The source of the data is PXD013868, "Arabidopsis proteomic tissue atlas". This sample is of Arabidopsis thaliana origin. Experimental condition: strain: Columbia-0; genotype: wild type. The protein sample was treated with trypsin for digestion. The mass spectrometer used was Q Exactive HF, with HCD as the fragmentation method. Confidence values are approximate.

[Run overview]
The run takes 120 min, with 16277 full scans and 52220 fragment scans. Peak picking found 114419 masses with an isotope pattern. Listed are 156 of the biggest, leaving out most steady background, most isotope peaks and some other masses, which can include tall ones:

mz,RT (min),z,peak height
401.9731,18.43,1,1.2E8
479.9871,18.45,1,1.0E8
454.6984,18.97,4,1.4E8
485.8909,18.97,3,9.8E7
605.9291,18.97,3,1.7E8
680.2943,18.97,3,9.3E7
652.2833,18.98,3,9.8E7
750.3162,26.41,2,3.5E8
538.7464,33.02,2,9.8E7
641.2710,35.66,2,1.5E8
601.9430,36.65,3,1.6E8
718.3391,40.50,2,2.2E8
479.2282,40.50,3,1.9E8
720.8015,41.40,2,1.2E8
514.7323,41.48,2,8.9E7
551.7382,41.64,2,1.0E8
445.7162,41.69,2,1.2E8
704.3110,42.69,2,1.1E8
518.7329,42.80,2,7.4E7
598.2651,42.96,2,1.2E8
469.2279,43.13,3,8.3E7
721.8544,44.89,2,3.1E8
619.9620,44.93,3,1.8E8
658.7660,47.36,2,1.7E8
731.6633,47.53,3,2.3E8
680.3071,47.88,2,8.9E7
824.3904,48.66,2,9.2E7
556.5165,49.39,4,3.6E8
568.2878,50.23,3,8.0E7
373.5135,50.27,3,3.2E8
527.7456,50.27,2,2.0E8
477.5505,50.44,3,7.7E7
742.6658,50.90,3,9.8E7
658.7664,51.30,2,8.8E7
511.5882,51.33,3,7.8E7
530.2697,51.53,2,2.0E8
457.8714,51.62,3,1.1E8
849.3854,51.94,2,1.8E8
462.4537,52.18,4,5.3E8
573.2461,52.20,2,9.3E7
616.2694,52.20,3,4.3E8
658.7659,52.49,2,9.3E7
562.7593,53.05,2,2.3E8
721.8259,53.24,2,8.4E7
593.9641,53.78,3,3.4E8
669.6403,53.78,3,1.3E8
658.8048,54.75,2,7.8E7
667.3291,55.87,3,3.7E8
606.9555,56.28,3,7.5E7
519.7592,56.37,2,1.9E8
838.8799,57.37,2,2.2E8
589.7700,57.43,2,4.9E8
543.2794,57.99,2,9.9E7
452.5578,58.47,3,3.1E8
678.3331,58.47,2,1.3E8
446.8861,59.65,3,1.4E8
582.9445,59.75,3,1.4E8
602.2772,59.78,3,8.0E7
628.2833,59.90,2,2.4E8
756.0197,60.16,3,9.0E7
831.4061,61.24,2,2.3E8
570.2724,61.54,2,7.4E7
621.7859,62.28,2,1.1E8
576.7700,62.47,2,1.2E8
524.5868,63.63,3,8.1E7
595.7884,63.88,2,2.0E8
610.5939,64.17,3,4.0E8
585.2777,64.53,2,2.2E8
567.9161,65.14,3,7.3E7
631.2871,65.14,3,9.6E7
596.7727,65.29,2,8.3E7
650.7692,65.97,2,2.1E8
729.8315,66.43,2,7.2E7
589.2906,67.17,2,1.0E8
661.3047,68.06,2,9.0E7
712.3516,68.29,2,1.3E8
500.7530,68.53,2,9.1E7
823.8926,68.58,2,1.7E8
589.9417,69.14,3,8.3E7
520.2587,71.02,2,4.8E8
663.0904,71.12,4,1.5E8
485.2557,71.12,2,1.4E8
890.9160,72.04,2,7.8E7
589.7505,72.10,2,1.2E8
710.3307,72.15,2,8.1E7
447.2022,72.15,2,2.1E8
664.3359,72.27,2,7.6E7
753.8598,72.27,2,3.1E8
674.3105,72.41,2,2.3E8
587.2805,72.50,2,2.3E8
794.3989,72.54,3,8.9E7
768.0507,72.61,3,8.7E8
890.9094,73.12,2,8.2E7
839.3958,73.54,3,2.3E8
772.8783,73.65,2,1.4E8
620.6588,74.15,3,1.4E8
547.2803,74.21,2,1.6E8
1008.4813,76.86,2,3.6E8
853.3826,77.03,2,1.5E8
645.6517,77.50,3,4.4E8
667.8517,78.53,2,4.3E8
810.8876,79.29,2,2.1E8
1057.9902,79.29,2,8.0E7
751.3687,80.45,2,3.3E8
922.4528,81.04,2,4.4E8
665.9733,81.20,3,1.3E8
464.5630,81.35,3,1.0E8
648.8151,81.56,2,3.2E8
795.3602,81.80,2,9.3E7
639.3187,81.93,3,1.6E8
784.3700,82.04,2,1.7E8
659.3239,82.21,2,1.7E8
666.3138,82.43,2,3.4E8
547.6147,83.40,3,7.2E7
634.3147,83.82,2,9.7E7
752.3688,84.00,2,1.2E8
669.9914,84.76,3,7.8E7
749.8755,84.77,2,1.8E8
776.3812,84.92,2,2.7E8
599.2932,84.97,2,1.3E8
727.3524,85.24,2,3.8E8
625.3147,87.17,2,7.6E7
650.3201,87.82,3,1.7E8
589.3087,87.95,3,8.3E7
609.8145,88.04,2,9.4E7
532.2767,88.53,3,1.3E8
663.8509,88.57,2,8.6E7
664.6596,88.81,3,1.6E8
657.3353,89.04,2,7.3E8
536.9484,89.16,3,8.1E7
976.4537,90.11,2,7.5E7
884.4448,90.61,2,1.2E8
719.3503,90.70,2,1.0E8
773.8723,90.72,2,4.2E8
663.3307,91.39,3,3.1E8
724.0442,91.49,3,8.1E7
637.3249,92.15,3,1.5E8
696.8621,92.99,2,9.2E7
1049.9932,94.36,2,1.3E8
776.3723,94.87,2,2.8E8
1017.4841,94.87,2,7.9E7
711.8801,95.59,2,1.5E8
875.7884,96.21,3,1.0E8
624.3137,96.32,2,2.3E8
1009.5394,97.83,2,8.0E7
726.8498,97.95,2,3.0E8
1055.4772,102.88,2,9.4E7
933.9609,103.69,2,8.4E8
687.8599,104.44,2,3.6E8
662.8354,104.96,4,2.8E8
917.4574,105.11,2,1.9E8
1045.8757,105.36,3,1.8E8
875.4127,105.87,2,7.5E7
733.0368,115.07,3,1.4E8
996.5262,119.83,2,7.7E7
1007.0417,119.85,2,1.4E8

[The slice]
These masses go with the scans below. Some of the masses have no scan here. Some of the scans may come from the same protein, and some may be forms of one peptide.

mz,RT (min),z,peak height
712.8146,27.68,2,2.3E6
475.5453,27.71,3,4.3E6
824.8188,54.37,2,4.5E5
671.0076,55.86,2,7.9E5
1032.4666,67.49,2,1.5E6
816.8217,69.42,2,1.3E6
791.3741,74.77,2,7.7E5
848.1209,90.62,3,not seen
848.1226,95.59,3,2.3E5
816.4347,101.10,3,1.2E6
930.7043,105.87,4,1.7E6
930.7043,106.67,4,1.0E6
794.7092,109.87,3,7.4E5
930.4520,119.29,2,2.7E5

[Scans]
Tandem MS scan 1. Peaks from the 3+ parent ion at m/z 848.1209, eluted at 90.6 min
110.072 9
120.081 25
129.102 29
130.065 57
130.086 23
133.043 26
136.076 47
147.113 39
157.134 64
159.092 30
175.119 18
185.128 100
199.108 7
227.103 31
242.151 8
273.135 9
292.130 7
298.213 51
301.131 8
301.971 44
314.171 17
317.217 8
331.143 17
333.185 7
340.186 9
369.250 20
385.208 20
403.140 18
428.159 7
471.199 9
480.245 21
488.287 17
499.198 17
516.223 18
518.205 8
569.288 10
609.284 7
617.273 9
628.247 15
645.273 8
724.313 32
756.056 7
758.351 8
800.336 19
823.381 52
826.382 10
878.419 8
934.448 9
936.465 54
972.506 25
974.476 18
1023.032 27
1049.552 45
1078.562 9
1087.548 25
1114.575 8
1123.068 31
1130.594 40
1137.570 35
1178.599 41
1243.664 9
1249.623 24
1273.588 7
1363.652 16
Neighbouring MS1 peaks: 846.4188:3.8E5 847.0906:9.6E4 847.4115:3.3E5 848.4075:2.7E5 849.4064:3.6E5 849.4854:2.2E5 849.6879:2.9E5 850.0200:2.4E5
Best hit: AIIAETGEEVEVDEVKVDTVVAVK
Confidence: 90%
Other possibilities: n/a
From: Putative cadmium/zinc-transporting ATPase HMA4 (HMA4, O64474)
Fragment ions: 185.13 [b2]; 157.13 [a2]; 298.21 [b3]; 147.11 [y1]; 1123.07 [y21^2]; 129.10 [y1-18]; 1023.03 [y19^2]; 972.51 [y18^2]; 1087.55 [y20^2]; 130.09 [y1-17]; 369.25 [b4]; 314.17 [internal-IAE]; 1078.56 [y20-18^2]; 1114.58 [y21-17^2]; 317.22 [y3]
Another precursor seems to contribute: LGC(+57.02)NAELIVDEFGEK, charge 2, m/z 847.41; its peaks: 331.14 [b3]; 480.25 [y4]; 516.22 [b5]; 609.28 [y5]; 724.31 [y6]; 758.35 [b7]; 823.38 [y7]; 936.47 [y8]; 1049.55 [y9]; 1249.62 [y11]

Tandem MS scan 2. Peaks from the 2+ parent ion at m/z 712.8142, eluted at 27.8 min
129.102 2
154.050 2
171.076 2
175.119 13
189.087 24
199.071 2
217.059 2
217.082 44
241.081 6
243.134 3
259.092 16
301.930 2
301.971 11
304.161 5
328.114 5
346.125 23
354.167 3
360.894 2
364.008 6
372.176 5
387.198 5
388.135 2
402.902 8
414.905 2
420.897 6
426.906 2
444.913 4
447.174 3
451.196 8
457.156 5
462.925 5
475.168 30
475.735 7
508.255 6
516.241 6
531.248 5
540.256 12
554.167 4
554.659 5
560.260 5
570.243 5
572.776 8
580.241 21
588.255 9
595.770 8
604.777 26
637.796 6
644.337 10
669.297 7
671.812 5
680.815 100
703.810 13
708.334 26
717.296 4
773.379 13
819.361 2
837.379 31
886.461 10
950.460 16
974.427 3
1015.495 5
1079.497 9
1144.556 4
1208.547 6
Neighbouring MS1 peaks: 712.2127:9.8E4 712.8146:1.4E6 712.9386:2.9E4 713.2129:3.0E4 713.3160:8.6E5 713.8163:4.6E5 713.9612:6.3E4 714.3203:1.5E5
Best hit: SEEELEKEM(+15.99)ER
Confidence: 99%
Other possibilities: n/a
From: ADP,ATP carrier protein 1, chloroplastic (AATP1, Q39002)
Fragment ions: 680.82 [prec-64^2]; 217.08 [b2]; 837.38 [y6]; 475.17 [b4]; 604.78 [y9^2]; 708.33 [y5]; 189.09 [a2]; 346.13 [b3]; 580.24 [y4]; 950.46 [y7]; 259.09 [internal-EE]; 703.81 [prec-18^2]; 773.38 [y6-64]; 175.12 [y1]; 540.26 [y8^2]; 644.34 [y5-64]; 886.46 [y7-64]; 588.26 [b5]; 1079.50 [y8]; 572.78 [y9-64^2]; 451.20 [y3]; 595.77 [y9-18^2]; 475.74 [y7^2]; 669.30 [y10^2]; 241.08 [internal-EE-18]; 516.24 [y4-64]; 508.26 [y8-64^2]; 1208.55 [y9]; 328.11 [b3-18]; 457.16 [b4-18]; 560.26 [a5]; 372.18 [internal-EEL]; 304.16 [y2]; 570.24 [b5-18]; 387.20 [y3-64]; 531.25 [y8-18^2]; 717.30 [b6]; 1144.56 [y9-64]; 447.17 [a4]; 974.43 [b8]; 354.17 [internal-EEL-18]; 243.13 [internal-EL]; 388.14 [internal-EEE]; 199.07 [b2-18]; 819.36 [y6-18]

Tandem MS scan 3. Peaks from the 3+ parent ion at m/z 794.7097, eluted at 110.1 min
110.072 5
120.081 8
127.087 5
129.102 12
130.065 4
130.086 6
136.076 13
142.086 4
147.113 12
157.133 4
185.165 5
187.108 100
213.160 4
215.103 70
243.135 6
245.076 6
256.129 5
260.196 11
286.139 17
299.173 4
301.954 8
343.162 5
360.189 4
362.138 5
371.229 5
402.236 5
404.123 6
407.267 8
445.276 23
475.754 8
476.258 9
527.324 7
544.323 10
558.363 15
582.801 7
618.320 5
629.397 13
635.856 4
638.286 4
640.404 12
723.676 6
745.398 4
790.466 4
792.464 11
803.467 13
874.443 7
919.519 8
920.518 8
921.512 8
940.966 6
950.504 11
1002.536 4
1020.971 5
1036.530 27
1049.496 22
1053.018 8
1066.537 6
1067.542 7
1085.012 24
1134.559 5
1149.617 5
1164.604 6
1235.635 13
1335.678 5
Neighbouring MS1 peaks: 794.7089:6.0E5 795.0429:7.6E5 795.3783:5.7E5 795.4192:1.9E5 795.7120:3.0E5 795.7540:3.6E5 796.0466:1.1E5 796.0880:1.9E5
Best hit: DVAGC(+57.02)DEAKQEIM(+15.99)EFVHFLK
Confidence: 99%
Other possibilities: n/a
From: ATP-dependent zinc metalloprotease FTSH 3, mitochondrial (FTSH3, Q84WU8)
Fragment ions: 187.11 [a2]; 215.10 [b2]; 286.14 [b3]; 129.10 [y1-18]; 147.11 [y1]; 260.20 [y2]; 544.32 [y4]; 407.27 [y3]; 120.08 [immonium F]; 874.44 [y14-17^2]; 1067.54 [y8+i]; 130.09 [y1-17]; 1066.54 [y8]; 245.08 [internal-DE]; 243.14 [internal-EI]; 404.12 [internal-AGC(+57.02)D]; 110.07 [immonium H]; 343.16 [b4]; 1002.54 [y8-64]; 790.47 [y6]
Another precursor seems to contribute: KGIEVLYM(+15.99)VDAIDEYAIGQLK, charge 3, m/z 795.42; its peaks: 445.28 [y4]; 558.36 [y5]; 629.40 [y6]; 640.40 [b6]; 792.46 [y7]; 803.47 [b7]; 950.50 [b8]; 1036.53 [y9]; 1149.62 [y10]; 1164.60 [b10]; 1235.64 [b11]; 1335.68 [y12]

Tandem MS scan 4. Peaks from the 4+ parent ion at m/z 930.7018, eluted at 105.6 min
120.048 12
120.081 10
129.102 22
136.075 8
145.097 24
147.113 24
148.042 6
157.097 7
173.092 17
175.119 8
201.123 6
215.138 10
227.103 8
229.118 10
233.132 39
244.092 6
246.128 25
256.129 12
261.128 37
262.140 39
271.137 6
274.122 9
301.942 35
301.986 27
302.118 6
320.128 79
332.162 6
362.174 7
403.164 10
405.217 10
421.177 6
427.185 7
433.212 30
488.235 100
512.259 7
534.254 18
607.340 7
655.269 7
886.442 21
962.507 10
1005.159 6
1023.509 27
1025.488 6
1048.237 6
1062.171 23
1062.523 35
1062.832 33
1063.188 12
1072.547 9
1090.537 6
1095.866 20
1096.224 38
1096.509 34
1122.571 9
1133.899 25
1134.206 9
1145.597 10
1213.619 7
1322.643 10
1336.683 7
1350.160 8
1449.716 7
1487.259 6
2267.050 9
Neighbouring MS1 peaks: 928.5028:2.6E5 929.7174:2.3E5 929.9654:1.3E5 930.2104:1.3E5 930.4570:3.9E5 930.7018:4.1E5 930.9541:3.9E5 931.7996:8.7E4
Best hit: TAM(+15.99)LTGDNQAAAMHAQEQLGNVLDVVHGDLLPEDK as its M+2 isotope
Confidence: 65%
Other possibilities: TAM(+15.99)LTGDN(+0.98)QAAAMHAQEQLGNVLDVVHGDLLPEDK as its M+1 isotope (20%)
Deamidation and a 13C precursor both add about 1 Da.
From: Putative cadmium/zinc-transporting ATPase HMA4 (HMA4, O64474), if the peptide is right
Fragment ions for the first candidate: 488.24 [y4]; 320.13 [b3]; 233.13 [internal-M(+15.99)L-28]; 262.14 [y2]; 261.13 [internal-M(+15.99)L]; 433.21 [b4]; 1023.51 [y9]; 145.10 [a2]; 147.11 [y1]; 1062.17 [y30^3]; 129.10 [y1-18]; 886.44 [y8]; 1095.87 [y31^3]; 534.25 [b5]; 173.09 [b2]; 256.13 [b3-64]; 215.14 [internal-LT]; 229.12 [internal-LD]; 405.22 [a4]; 274.12 [internal-AAM]; 1122.57 [y10]; 227.10 [internal-PE]; 1350.16 [y25^2]; 1213.62 [y22^2]; 1449.72 [y27^2]; 1336.68 [y12]; 362.17 [internal-M(+15.99)LT]; 512.26 [y9^2]; 332.16 [internal-AM(+15.99)L]; 201.12 [internal-LD-28]; 302.12 [b3-18]

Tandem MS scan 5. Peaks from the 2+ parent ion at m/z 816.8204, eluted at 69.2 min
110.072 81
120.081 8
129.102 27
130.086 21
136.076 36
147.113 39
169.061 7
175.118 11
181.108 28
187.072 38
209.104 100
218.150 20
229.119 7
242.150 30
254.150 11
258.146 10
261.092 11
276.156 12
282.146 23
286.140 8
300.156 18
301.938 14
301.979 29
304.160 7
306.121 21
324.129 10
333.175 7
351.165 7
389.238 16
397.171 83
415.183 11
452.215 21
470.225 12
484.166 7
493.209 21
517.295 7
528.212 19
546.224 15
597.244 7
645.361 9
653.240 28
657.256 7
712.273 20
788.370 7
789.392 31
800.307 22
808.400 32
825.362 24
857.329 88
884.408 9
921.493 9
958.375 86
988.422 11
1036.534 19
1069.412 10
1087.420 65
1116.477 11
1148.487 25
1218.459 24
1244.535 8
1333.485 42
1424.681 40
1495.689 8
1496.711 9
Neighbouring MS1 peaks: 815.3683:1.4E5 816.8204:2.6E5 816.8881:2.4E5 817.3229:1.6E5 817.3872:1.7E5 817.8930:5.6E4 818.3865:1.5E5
Best hit: EGLDMETGFC(+57.02)C(+57.02)DAK
Confidence: 99%
Other possibilities: n/a
From: Putative cadmium/zinc-transporting ATPase HMA4 (HMA4, O64474)
Fragment ions: 857.33 [y7]; 958.38 [y8]; 397.17 [b4-18]; 1087.42 [y9]; 1333.49 [y11]; 147.11 [y1]; 187.07 [b2]; 653.24 [y5]; 129.10 [y1-18]; 1218.46 [y10]; 282.15 [b3-18]; 800.31 [y6]; 130.09 [y1-17]; 493.21 [y4]; 218.15 [y2]; 528.21 [b5-18]; 300.16 [b3]; 546.22 [b5]; 261.09 [internal-ME]; 415.18 [b4]; 1069.41 [y9-18]; 120.08 [immonium F]; 286.14 [internal-GLD]; 333.18 [y3]; 169.06 [b2-18]; 657.26 [b6-18]; 229.12 [internal-LD]

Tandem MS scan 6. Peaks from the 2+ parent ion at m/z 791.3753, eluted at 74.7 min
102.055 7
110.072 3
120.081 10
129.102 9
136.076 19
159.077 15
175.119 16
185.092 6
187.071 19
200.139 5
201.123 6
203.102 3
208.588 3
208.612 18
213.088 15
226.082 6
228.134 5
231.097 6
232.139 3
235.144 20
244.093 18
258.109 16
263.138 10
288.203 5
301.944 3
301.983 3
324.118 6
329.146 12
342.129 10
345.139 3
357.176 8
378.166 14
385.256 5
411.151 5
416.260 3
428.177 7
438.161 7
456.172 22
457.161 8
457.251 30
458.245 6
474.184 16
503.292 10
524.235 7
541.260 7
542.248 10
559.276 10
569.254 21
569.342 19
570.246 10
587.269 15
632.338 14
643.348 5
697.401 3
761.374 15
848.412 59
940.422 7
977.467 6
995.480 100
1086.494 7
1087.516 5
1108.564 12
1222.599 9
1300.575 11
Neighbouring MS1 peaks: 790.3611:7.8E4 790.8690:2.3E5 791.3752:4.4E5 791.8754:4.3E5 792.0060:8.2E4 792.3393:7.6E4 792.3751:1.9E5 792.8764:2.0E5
Best hit: ETENIFSEESQLR
Confidence: 99%
Other possibilities: n/a
From: Serine/threonine-protein kinase Nek7 (NEK7, Q9LHI7)
Fragment ions: 995.48 [y8]; 848.41 [y7]; 456.17 [b4-18]; 569.25 [b5-18]; 244.09 [internal-EN]; 175.12 [y1]; 474.18 [b4]; 587.27 [b5]; 213.09 [b2-18]; 761.37 [y6]; 632.34 [y5]; 1108.56 [y9]; 342.13 [b3-18]; 503.29 [y4]; 120.08 [immonium F]; 559.28 [a5]; 570.25 [b5-17]; 1222.60 [y10]; 357.18 [internal-ENI]; 457.16 [b4-17]; 102.06 [a1]; 226.08 [internal-EN-18]; 231.10 [b2]; 977.47 [y8-18]; 200.14 [internal-NI-28]; 288.20 [y2]; 228.13 [internal-NI]; 203.10 [a2]; 416.26 [y3]; 345.14 [internal-TEN]

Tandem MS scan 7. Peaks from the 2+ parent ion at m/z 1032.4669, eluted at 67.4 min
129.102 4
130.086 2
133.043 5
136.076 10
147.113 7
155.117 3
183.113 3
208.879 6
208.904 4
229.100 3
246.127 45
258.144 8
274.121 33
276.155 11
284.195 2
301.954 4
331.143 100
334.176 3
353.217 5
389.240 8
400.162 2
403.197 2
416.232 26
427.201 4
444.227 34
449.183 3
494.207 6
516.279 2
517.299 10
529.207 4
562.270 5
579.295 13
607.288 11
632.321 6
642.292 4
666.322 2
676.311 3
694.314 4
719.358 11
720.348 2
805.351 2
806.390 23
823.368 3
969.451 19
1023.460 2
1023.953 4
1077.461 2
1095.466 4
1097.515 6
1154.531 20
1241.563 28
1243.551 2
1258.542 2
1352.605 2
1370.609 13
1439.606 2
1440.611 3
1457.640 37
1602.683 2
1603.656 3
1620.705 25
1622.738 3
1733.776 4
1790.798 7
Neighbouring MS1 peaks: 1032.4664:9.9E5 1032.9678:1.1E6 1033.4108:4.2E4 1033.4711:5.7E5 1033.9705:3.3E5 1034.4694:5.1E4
Best hit: C(+57.02)LGLYSESGQYSSDQIEK
Confidence: 99%
Other possibilities: n/a
From: N-terminal acetyltransferase A complex auxiliary subunit NAA15 (NAA15, Q8VZM1)
Fragment ions: 331.14 [b3]; 246.13 [a2]; 1457.64 [y13]; 444.23 [b4]; 274.12 [b2]; 1241.56 [y11]; 416.23 [a4]; 1620.71 [y14]; 806.39 [y7]; 1154.53 [y10]; 969.45 [y8]; 1370.61 [y12]; 579.30 [a5]; 719.36 [y6]; 607.29 [b5]; 276.16 [y2]; 517.30 [y4]; 136.08 [immonium Y]; 258.14 [y2-18]; 389.24 [y3]; 147.11 [y1]; 1790.80 [y16]; 632.32 [y5]; 1097.52 [y9]; 133.04 [a1]; 694.31 [b6]; 129.10 [y1-18]; 1733.78 [y15]; 1095.47 [b10]; 1023.95 [prec-17^2]; 823.37 [b7]; 676.31 [b6-18]; 1603.66 [y14-17]; 334.18 [internal-GLY]; 1440.61 [y13-17]; 284.20 [internal-LGL]; 805.35 [b7-18]; 130.09 [y1-17]; 1258.54 [b11]; 1602.68 [y14-18]; 1352.61 [y12-18]; 1023.46 [prec-18^2]; 1077.46 [b10-18]

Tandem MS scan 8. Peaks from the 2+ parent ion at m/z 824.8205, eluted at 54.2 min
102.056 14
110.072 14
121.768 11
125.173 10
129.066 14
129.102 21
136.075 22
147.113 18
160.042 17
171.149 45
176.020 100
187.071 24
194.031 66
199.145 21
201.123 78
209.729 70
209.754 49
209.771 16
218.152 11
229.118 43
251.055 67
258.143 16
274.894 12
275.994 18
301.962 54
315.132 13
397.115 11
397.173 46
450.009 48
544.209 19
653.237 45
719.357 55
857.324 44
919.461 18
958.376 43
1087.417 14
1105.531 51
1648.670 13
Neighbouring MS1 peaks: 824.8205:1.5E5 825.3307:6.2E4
Compared with scan 5, this peptide measures about 16.00 Da heavier. Recurring here: scan 5's b2, y1, y2, y5, y7, y8 and y9.
Best hit: EGLDM(+15.99)ETGFC(+57.02)C(+57.02)DAK
Confidence: 99%
Other possibilities: n/a
From: Putative cadmium/zinc-transporting ATPase HMA4 (HMA4, O64474)
Fragment ions: 201.12 [y2-17]; 397.17 [b4-18]; 653.24 [y5]; 857.32 [y7]; 958.38 [y8]; 187.07 [b2]; 129.10 [y1-18]; 544.21 [y9^2]; 147.11 [y1]; 1087.42 [y9]; 102.06 [a1]; 218.15 [y2]

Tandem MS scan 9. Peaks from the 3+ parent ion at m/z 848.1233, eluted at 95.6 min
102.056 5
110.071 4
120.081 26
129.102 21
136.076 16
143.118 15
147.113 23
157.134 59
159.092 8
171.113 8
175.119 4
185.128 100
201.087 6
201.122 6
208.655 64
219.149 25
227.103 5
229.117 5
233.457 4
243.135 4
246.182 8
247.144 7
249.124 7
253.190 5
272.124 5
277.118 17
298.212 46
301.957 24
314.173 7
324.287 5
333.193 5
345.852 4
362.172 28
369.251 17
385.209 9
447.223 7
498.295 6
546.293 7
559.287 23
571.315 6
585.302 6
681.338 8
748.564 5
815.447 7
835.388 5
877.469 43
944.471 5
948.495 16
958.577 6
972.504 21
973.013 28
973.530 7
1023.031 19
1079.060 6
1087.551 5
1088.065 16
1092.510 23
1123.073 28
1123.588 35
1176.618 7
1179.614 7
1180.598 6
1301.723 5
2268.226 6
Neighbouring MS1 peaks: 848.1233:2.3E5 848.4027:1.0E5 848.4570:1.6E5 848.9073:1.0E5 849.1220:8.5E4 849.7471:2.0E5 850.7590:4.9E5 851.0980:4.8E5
The same precursor as scan 1, but 5 min later. Shared peaks include scan 1's b2, b3, b4, y1, y18^2, y19^2, y20^2 and y21^2.
Best hit: AIIAETGEEVEVDEVKVDTVVAVK
Confidence: 90%
Other possibilities: n/a
From: Putative cadmium/zinc-transporting ATPase HMA4 (HMA4, O64474)
Fragment ions: 185.13 [b2]; 157.13 [a2]; 298.21 [b3]; 1123.07 [y21^2]; 973.01 [y18^2+i]; 147.11 [y1]; 129.10 [y1-18]; 972.50 [y18^2]; 1023.03 [y19^2]; 369.25 [b4]; 246.18 [y2]; 1179.61 [y22^2]; 314.17 [internal-IAE]; 1079.06 [y20-17^2]; 498.30 [b5]; 958.58 [y9]; 102.06 [immonium E]; 1301.72 [y12]; 1087.55 [y20^2]

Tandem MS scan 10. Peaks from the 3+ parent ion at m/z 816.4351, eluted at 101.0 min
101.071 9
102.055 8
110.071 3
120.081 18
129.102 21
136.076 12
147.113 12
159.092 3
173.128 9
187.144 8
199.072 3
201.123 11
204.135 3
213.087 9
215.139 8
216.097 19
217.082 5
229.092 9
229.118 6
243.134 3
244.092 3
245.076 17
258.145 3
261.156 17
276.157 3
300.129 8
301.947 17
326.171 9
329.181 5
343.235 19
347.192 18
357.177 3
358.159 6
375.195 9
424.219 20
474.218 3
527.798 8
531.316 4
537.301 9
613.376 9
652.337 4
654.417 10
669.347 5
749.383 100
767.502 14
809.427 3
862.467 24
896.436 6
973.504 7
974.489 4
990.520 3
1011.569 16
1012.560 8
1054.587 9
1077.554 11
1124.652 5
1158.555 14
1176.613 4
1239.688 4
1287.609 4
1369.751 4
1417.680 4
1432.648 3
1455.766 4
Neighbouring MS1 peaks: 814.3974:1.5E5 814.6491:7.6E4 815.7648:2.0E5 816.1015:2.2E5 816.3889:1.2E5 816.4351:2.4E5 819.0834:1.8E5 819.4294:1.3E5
Best hit: KLTPTLLEDIDESQLPDIYGGK as its M+2 isotope
Confidence: 99%
Other possibilities: n/a
From: CRAL-TRIO domain-containing protein (At1g01630, A0A178W2W3)
Fragment ions: 749.38 [y7]; 862.47 [y8]; 129.10 [y1-18]; 424.22 [y4]; 216.10 [internal-SQ]; 343.24 [b3]; 261.16 [y3]; 245.08 [internal-ED]; 1011.57 [b9]; 767.50 [b7]; 147.11 [y1]; 136.08 [immonium Y]; 1077.55 [y10]; 201.12 [internal-DI-28]; 654.42 [b6]; 326.17 [internal-LPD]; 213.09 [internal-PD]; 375.20 [y7^2]; 537.30 [y5]; 101.07 [immonium Q]; 187.14 [internal-LT-28]; 215.14 [internal-LT]; 102.06 [immonium E]; 973.50 [y9-17]; 358.16 [internal-LED]; 229.12 [internal-DI]; 896.44 [y16^2]; 1124.65 [b10]; 217.08 [internal-ES]; 329.18 [internal-SQL]; 669.35 [internal-PTLLED]; 652.34 [y6]; 1455.77 [b13]; 1417.68 [y13-17]; 1239.69 [b11]; 204.14 [y2]; 990.52 [y9]; 243.13 [internal-LE]; 199.07 [internal-ES-18]

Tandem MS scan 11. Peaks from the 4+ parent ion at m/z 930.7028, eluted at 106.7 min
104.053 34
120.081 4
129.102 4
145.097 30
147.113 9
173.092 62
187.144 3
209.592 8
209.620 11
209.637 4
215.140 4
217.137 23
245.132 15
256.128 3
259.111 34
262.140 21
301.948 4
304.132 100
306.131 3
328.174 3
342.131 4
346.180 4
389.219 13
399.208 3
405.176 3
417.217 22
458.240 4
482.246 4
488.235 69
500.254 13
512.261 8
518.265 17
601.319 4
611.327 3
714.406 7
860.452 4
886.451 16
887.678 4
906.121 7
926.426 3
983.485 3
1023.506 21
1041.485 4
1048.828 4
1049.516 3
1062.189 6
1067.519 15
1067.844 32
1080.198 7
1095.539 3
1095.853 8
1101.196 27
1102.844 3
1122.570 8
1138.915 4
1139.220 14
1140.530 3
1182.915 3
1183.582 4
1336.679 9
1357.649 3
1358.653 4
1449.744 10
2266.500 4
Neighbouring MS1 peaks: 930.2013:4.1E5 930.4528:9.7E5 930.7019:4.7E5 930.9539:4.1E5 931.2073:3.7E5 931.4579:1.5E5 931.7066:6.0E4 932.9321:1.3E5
Best hit: TAMLTGDNQAAAM(+15.99)HAQEQLGNVLDVVHGDLLPEDK as its M+2 isotope
Confidence: 70%
Other possibilities: TAMLTGDN(+0.98)QAAAM(+15.99)HAQEQLGNVLDVVHGDLLPEDK as its M+1 isotope (10%)
Deamidation and a 13C precursor both add about 1 Da.
From: Putative cadmium/zinc-transporting ATPase HMA4 (HMA4, O64474), if the peptide is right
Fragment ions for the first candidate: 304.13 [b3]; 488.24 [y4]; 173.09 [b2]; 104.05 [immonium M]; 1067.84 [y30^3+i]; 145.10 [a2]; 1101.20 [y31^3]; 217.14 [internal-ML-28]; 417.22 [b4]; 262.14 [y2]; 1023.51 [y9]; 518.27 [b5]; 886.45 [y8]; 1067.52 [y30^3]; 245.13 [internal-ML]; 500.25 [b5-18]; 389.22 [a4]; 1449.74 [y13]; 147.11 [y1]; 1336.68 [y12]; 1122.57 [y10]; 512.26 [y9^2]; 714.41 [y6]; 342.13 [internal-PED]; 129.10 [y1-18]; 346.18 [internal-MLT]; 860.45 [y16^2]; 215.14 [internal-LT]; 601.32 [y5]; 399.21 [b4-18]; 187.14 [internal-LT-28]; 611.33 [y11^2]

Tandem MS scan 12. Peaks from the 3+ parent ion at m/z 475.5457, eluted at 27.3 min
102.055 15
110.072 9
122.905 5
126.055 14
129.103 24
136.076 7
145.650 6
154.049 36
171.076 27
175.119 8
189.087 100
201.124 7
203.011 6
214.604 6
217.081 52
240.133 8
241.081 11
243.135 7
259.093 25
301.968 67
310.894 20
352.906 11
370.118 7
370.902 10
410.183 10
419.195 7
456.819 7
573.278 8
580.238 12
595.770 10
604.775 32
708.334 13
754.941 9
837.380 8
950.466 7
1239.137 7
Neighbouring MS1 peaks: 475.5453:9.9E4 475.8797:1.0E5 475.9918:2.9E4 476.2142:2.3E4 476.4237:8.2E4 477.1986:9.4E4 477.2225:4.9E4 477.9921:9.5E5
The same neutral mass as scan 2, in a different charge state. Shared peaks include scan 2's b2, y1, y4, y5, y6, y7 and y9^2.
Best hit: SEEELEKEM(+15.99)ER
Confidence: 99%
Other possibilities: n/a
From: ADP,ATP carrier protein 1, chloroplastic (AATP1, Q39002)
Fragment ions: 189.09 [a2]; 217.08 [b2]; 604.78 [y9^2]; 259.09 [internal-EE]; 102.06 [immonium E]; 708.33 [y5]; 580.24 [y4]; 241.08 [internal-EE-18]; 410.18 [y6-18^2]; 595.77 [y9-18^2]; 175.12 [y1]; 837.38 [y6]; 243.14 [internal-EL]; 950.47 [y7]; 419.20 [y6^2]

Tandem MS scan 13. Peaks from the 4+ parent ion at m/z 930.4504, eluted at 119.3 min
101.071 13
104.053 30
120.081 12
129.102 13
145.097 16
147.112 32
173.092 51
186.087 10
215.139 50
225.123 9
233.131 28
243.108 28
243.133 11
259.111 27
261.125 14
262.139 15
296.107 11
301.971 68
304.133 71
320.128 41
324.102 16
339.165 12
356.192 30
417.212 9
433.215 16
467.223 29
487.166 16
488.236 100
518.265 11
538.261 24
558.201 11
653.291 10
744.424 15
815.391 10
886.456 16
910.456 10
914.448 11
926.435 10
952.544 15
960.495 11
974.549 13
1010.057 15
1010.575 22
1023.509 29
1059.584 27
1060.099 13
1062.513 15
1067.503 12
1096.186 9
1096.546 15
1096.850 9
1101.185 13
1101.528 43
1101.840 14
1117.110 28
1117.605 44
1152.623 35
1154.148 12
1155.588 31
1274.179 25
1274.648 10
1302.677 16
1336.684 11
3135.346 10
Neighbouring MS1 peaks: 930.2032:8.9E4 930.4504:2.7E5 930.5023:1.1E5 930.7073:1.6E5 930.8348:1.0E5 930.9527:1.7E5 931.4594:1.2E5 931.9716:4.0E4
Best hit: TAMLTGDNQAAAM(+15.99)HAQEQLGNVLDVVHGDLLPEDK as its M+1 isotope
Confidence: 35%
Other possibilities: TAMLTGDN(+0.98)QAAAM(+15.99)HAQEQLGNVLDVVHGDLLPEDK (20%); TAMLTGDNQAAAM(+15.99)HAQEQLGN(+0.98)VLDVVHGDLLPEDK (15%); TAMLTGDNQ(+0.98)AAAM(+15.99)HAQEQLGNVLDVVHGDLLPEDK (5%)
Deamidation and a 13C precursor both add about 1 Da.
From: Putative cadmium/zinc-transporting ATPase HMA4 (HMA4, O64474), if the peptide is right
Fragment ions for the first candidate: 488.24 [y4]; 304.13 [b3]; 173.09 [b2]; 1101.53 [y31^3+i]; 147.11 [y1]; 104.05 [immonium M]; 1023.51 [y9]; 886.46 [y8]; 145.10 [a2]; 262.14 [y2]; 1101.19 [y31^3]; 101.07 [immonium Q]; 129.10 [y1-18]; 1067.50 [y30^3]; 518.27 [b5]; 1336.68 [y12]; 417.21 [b4]

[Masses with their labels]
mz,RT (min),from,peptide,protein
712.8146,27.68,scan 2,SEEELEKEM(+15.99)ER,AATP1
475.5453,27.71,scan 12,SEEELEKEM(+15.99)ER,AATP1
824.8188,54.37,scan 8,EGLDM(+15.99)ETGFC(+57.02)C(+57.02)DAK,HMA4
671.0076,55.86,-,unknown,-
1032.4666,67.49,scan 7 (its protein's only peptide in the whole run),C(+57.02)LGLYSESGQYSSDQIEK,NAA15 (rests on one peptide)
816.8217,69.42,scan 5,EGLDMETGFC(+57.02)C(+57.02)DAK,HMA4
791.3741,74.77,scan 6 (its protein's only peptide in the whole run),ETENIFSEESQLR,NEK7 (rests on one peptide)
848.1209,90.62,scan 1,AIIAETGEEVEVDEVKVDTVVAVK,HMA4
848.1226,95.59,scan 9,AIIAETGEEVEVDEVKVDTVVAVK,HMA4
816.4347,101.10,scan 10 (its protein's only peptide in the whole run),KLTPTLLEDIDESQLPDIYGGK as its M+2 isotope,CRAL-TRIO domain-containing protein (A0A178W2W3) (rests on one peptide)
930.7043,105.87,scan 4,TAM(+15.99)LTGDNQAAAMHAQEQLGNVLDVVHGDLLPEDK as its M+2 isotope (uncertain),"HMA4, if the peptide is right"
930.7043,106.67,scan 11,TAMLTGDNQAAAM(+15.99)HAQEQLGNVLDVVHGDLLPEDK as its M+2 isotope (uncertain),"HMA4, if the peptide is right"
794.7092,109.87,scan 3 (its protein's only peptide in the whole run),DVAGC(+57.02)DEAKQEIM(+15.99)EFVHFLK,FTSH3 (rests on one peptide)
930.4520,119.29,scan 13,TAMLTGDNQAAAM(+15.99)HAQEQLGNVLDVVHGDLLPEDK as its M+1 isotope (only a guess),"HMA4, if the peptide is right"

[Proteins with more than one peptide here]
- Scans 1, 5, 8 and 9: 2 peptides of Putative cadmium/zinc-transporting ATPase HMA4 (HMA4, O64474). These scans cover residues 206-229 and 1009-1022 of its 1172 residues. Scans 4, 11 and 13 may belong here too.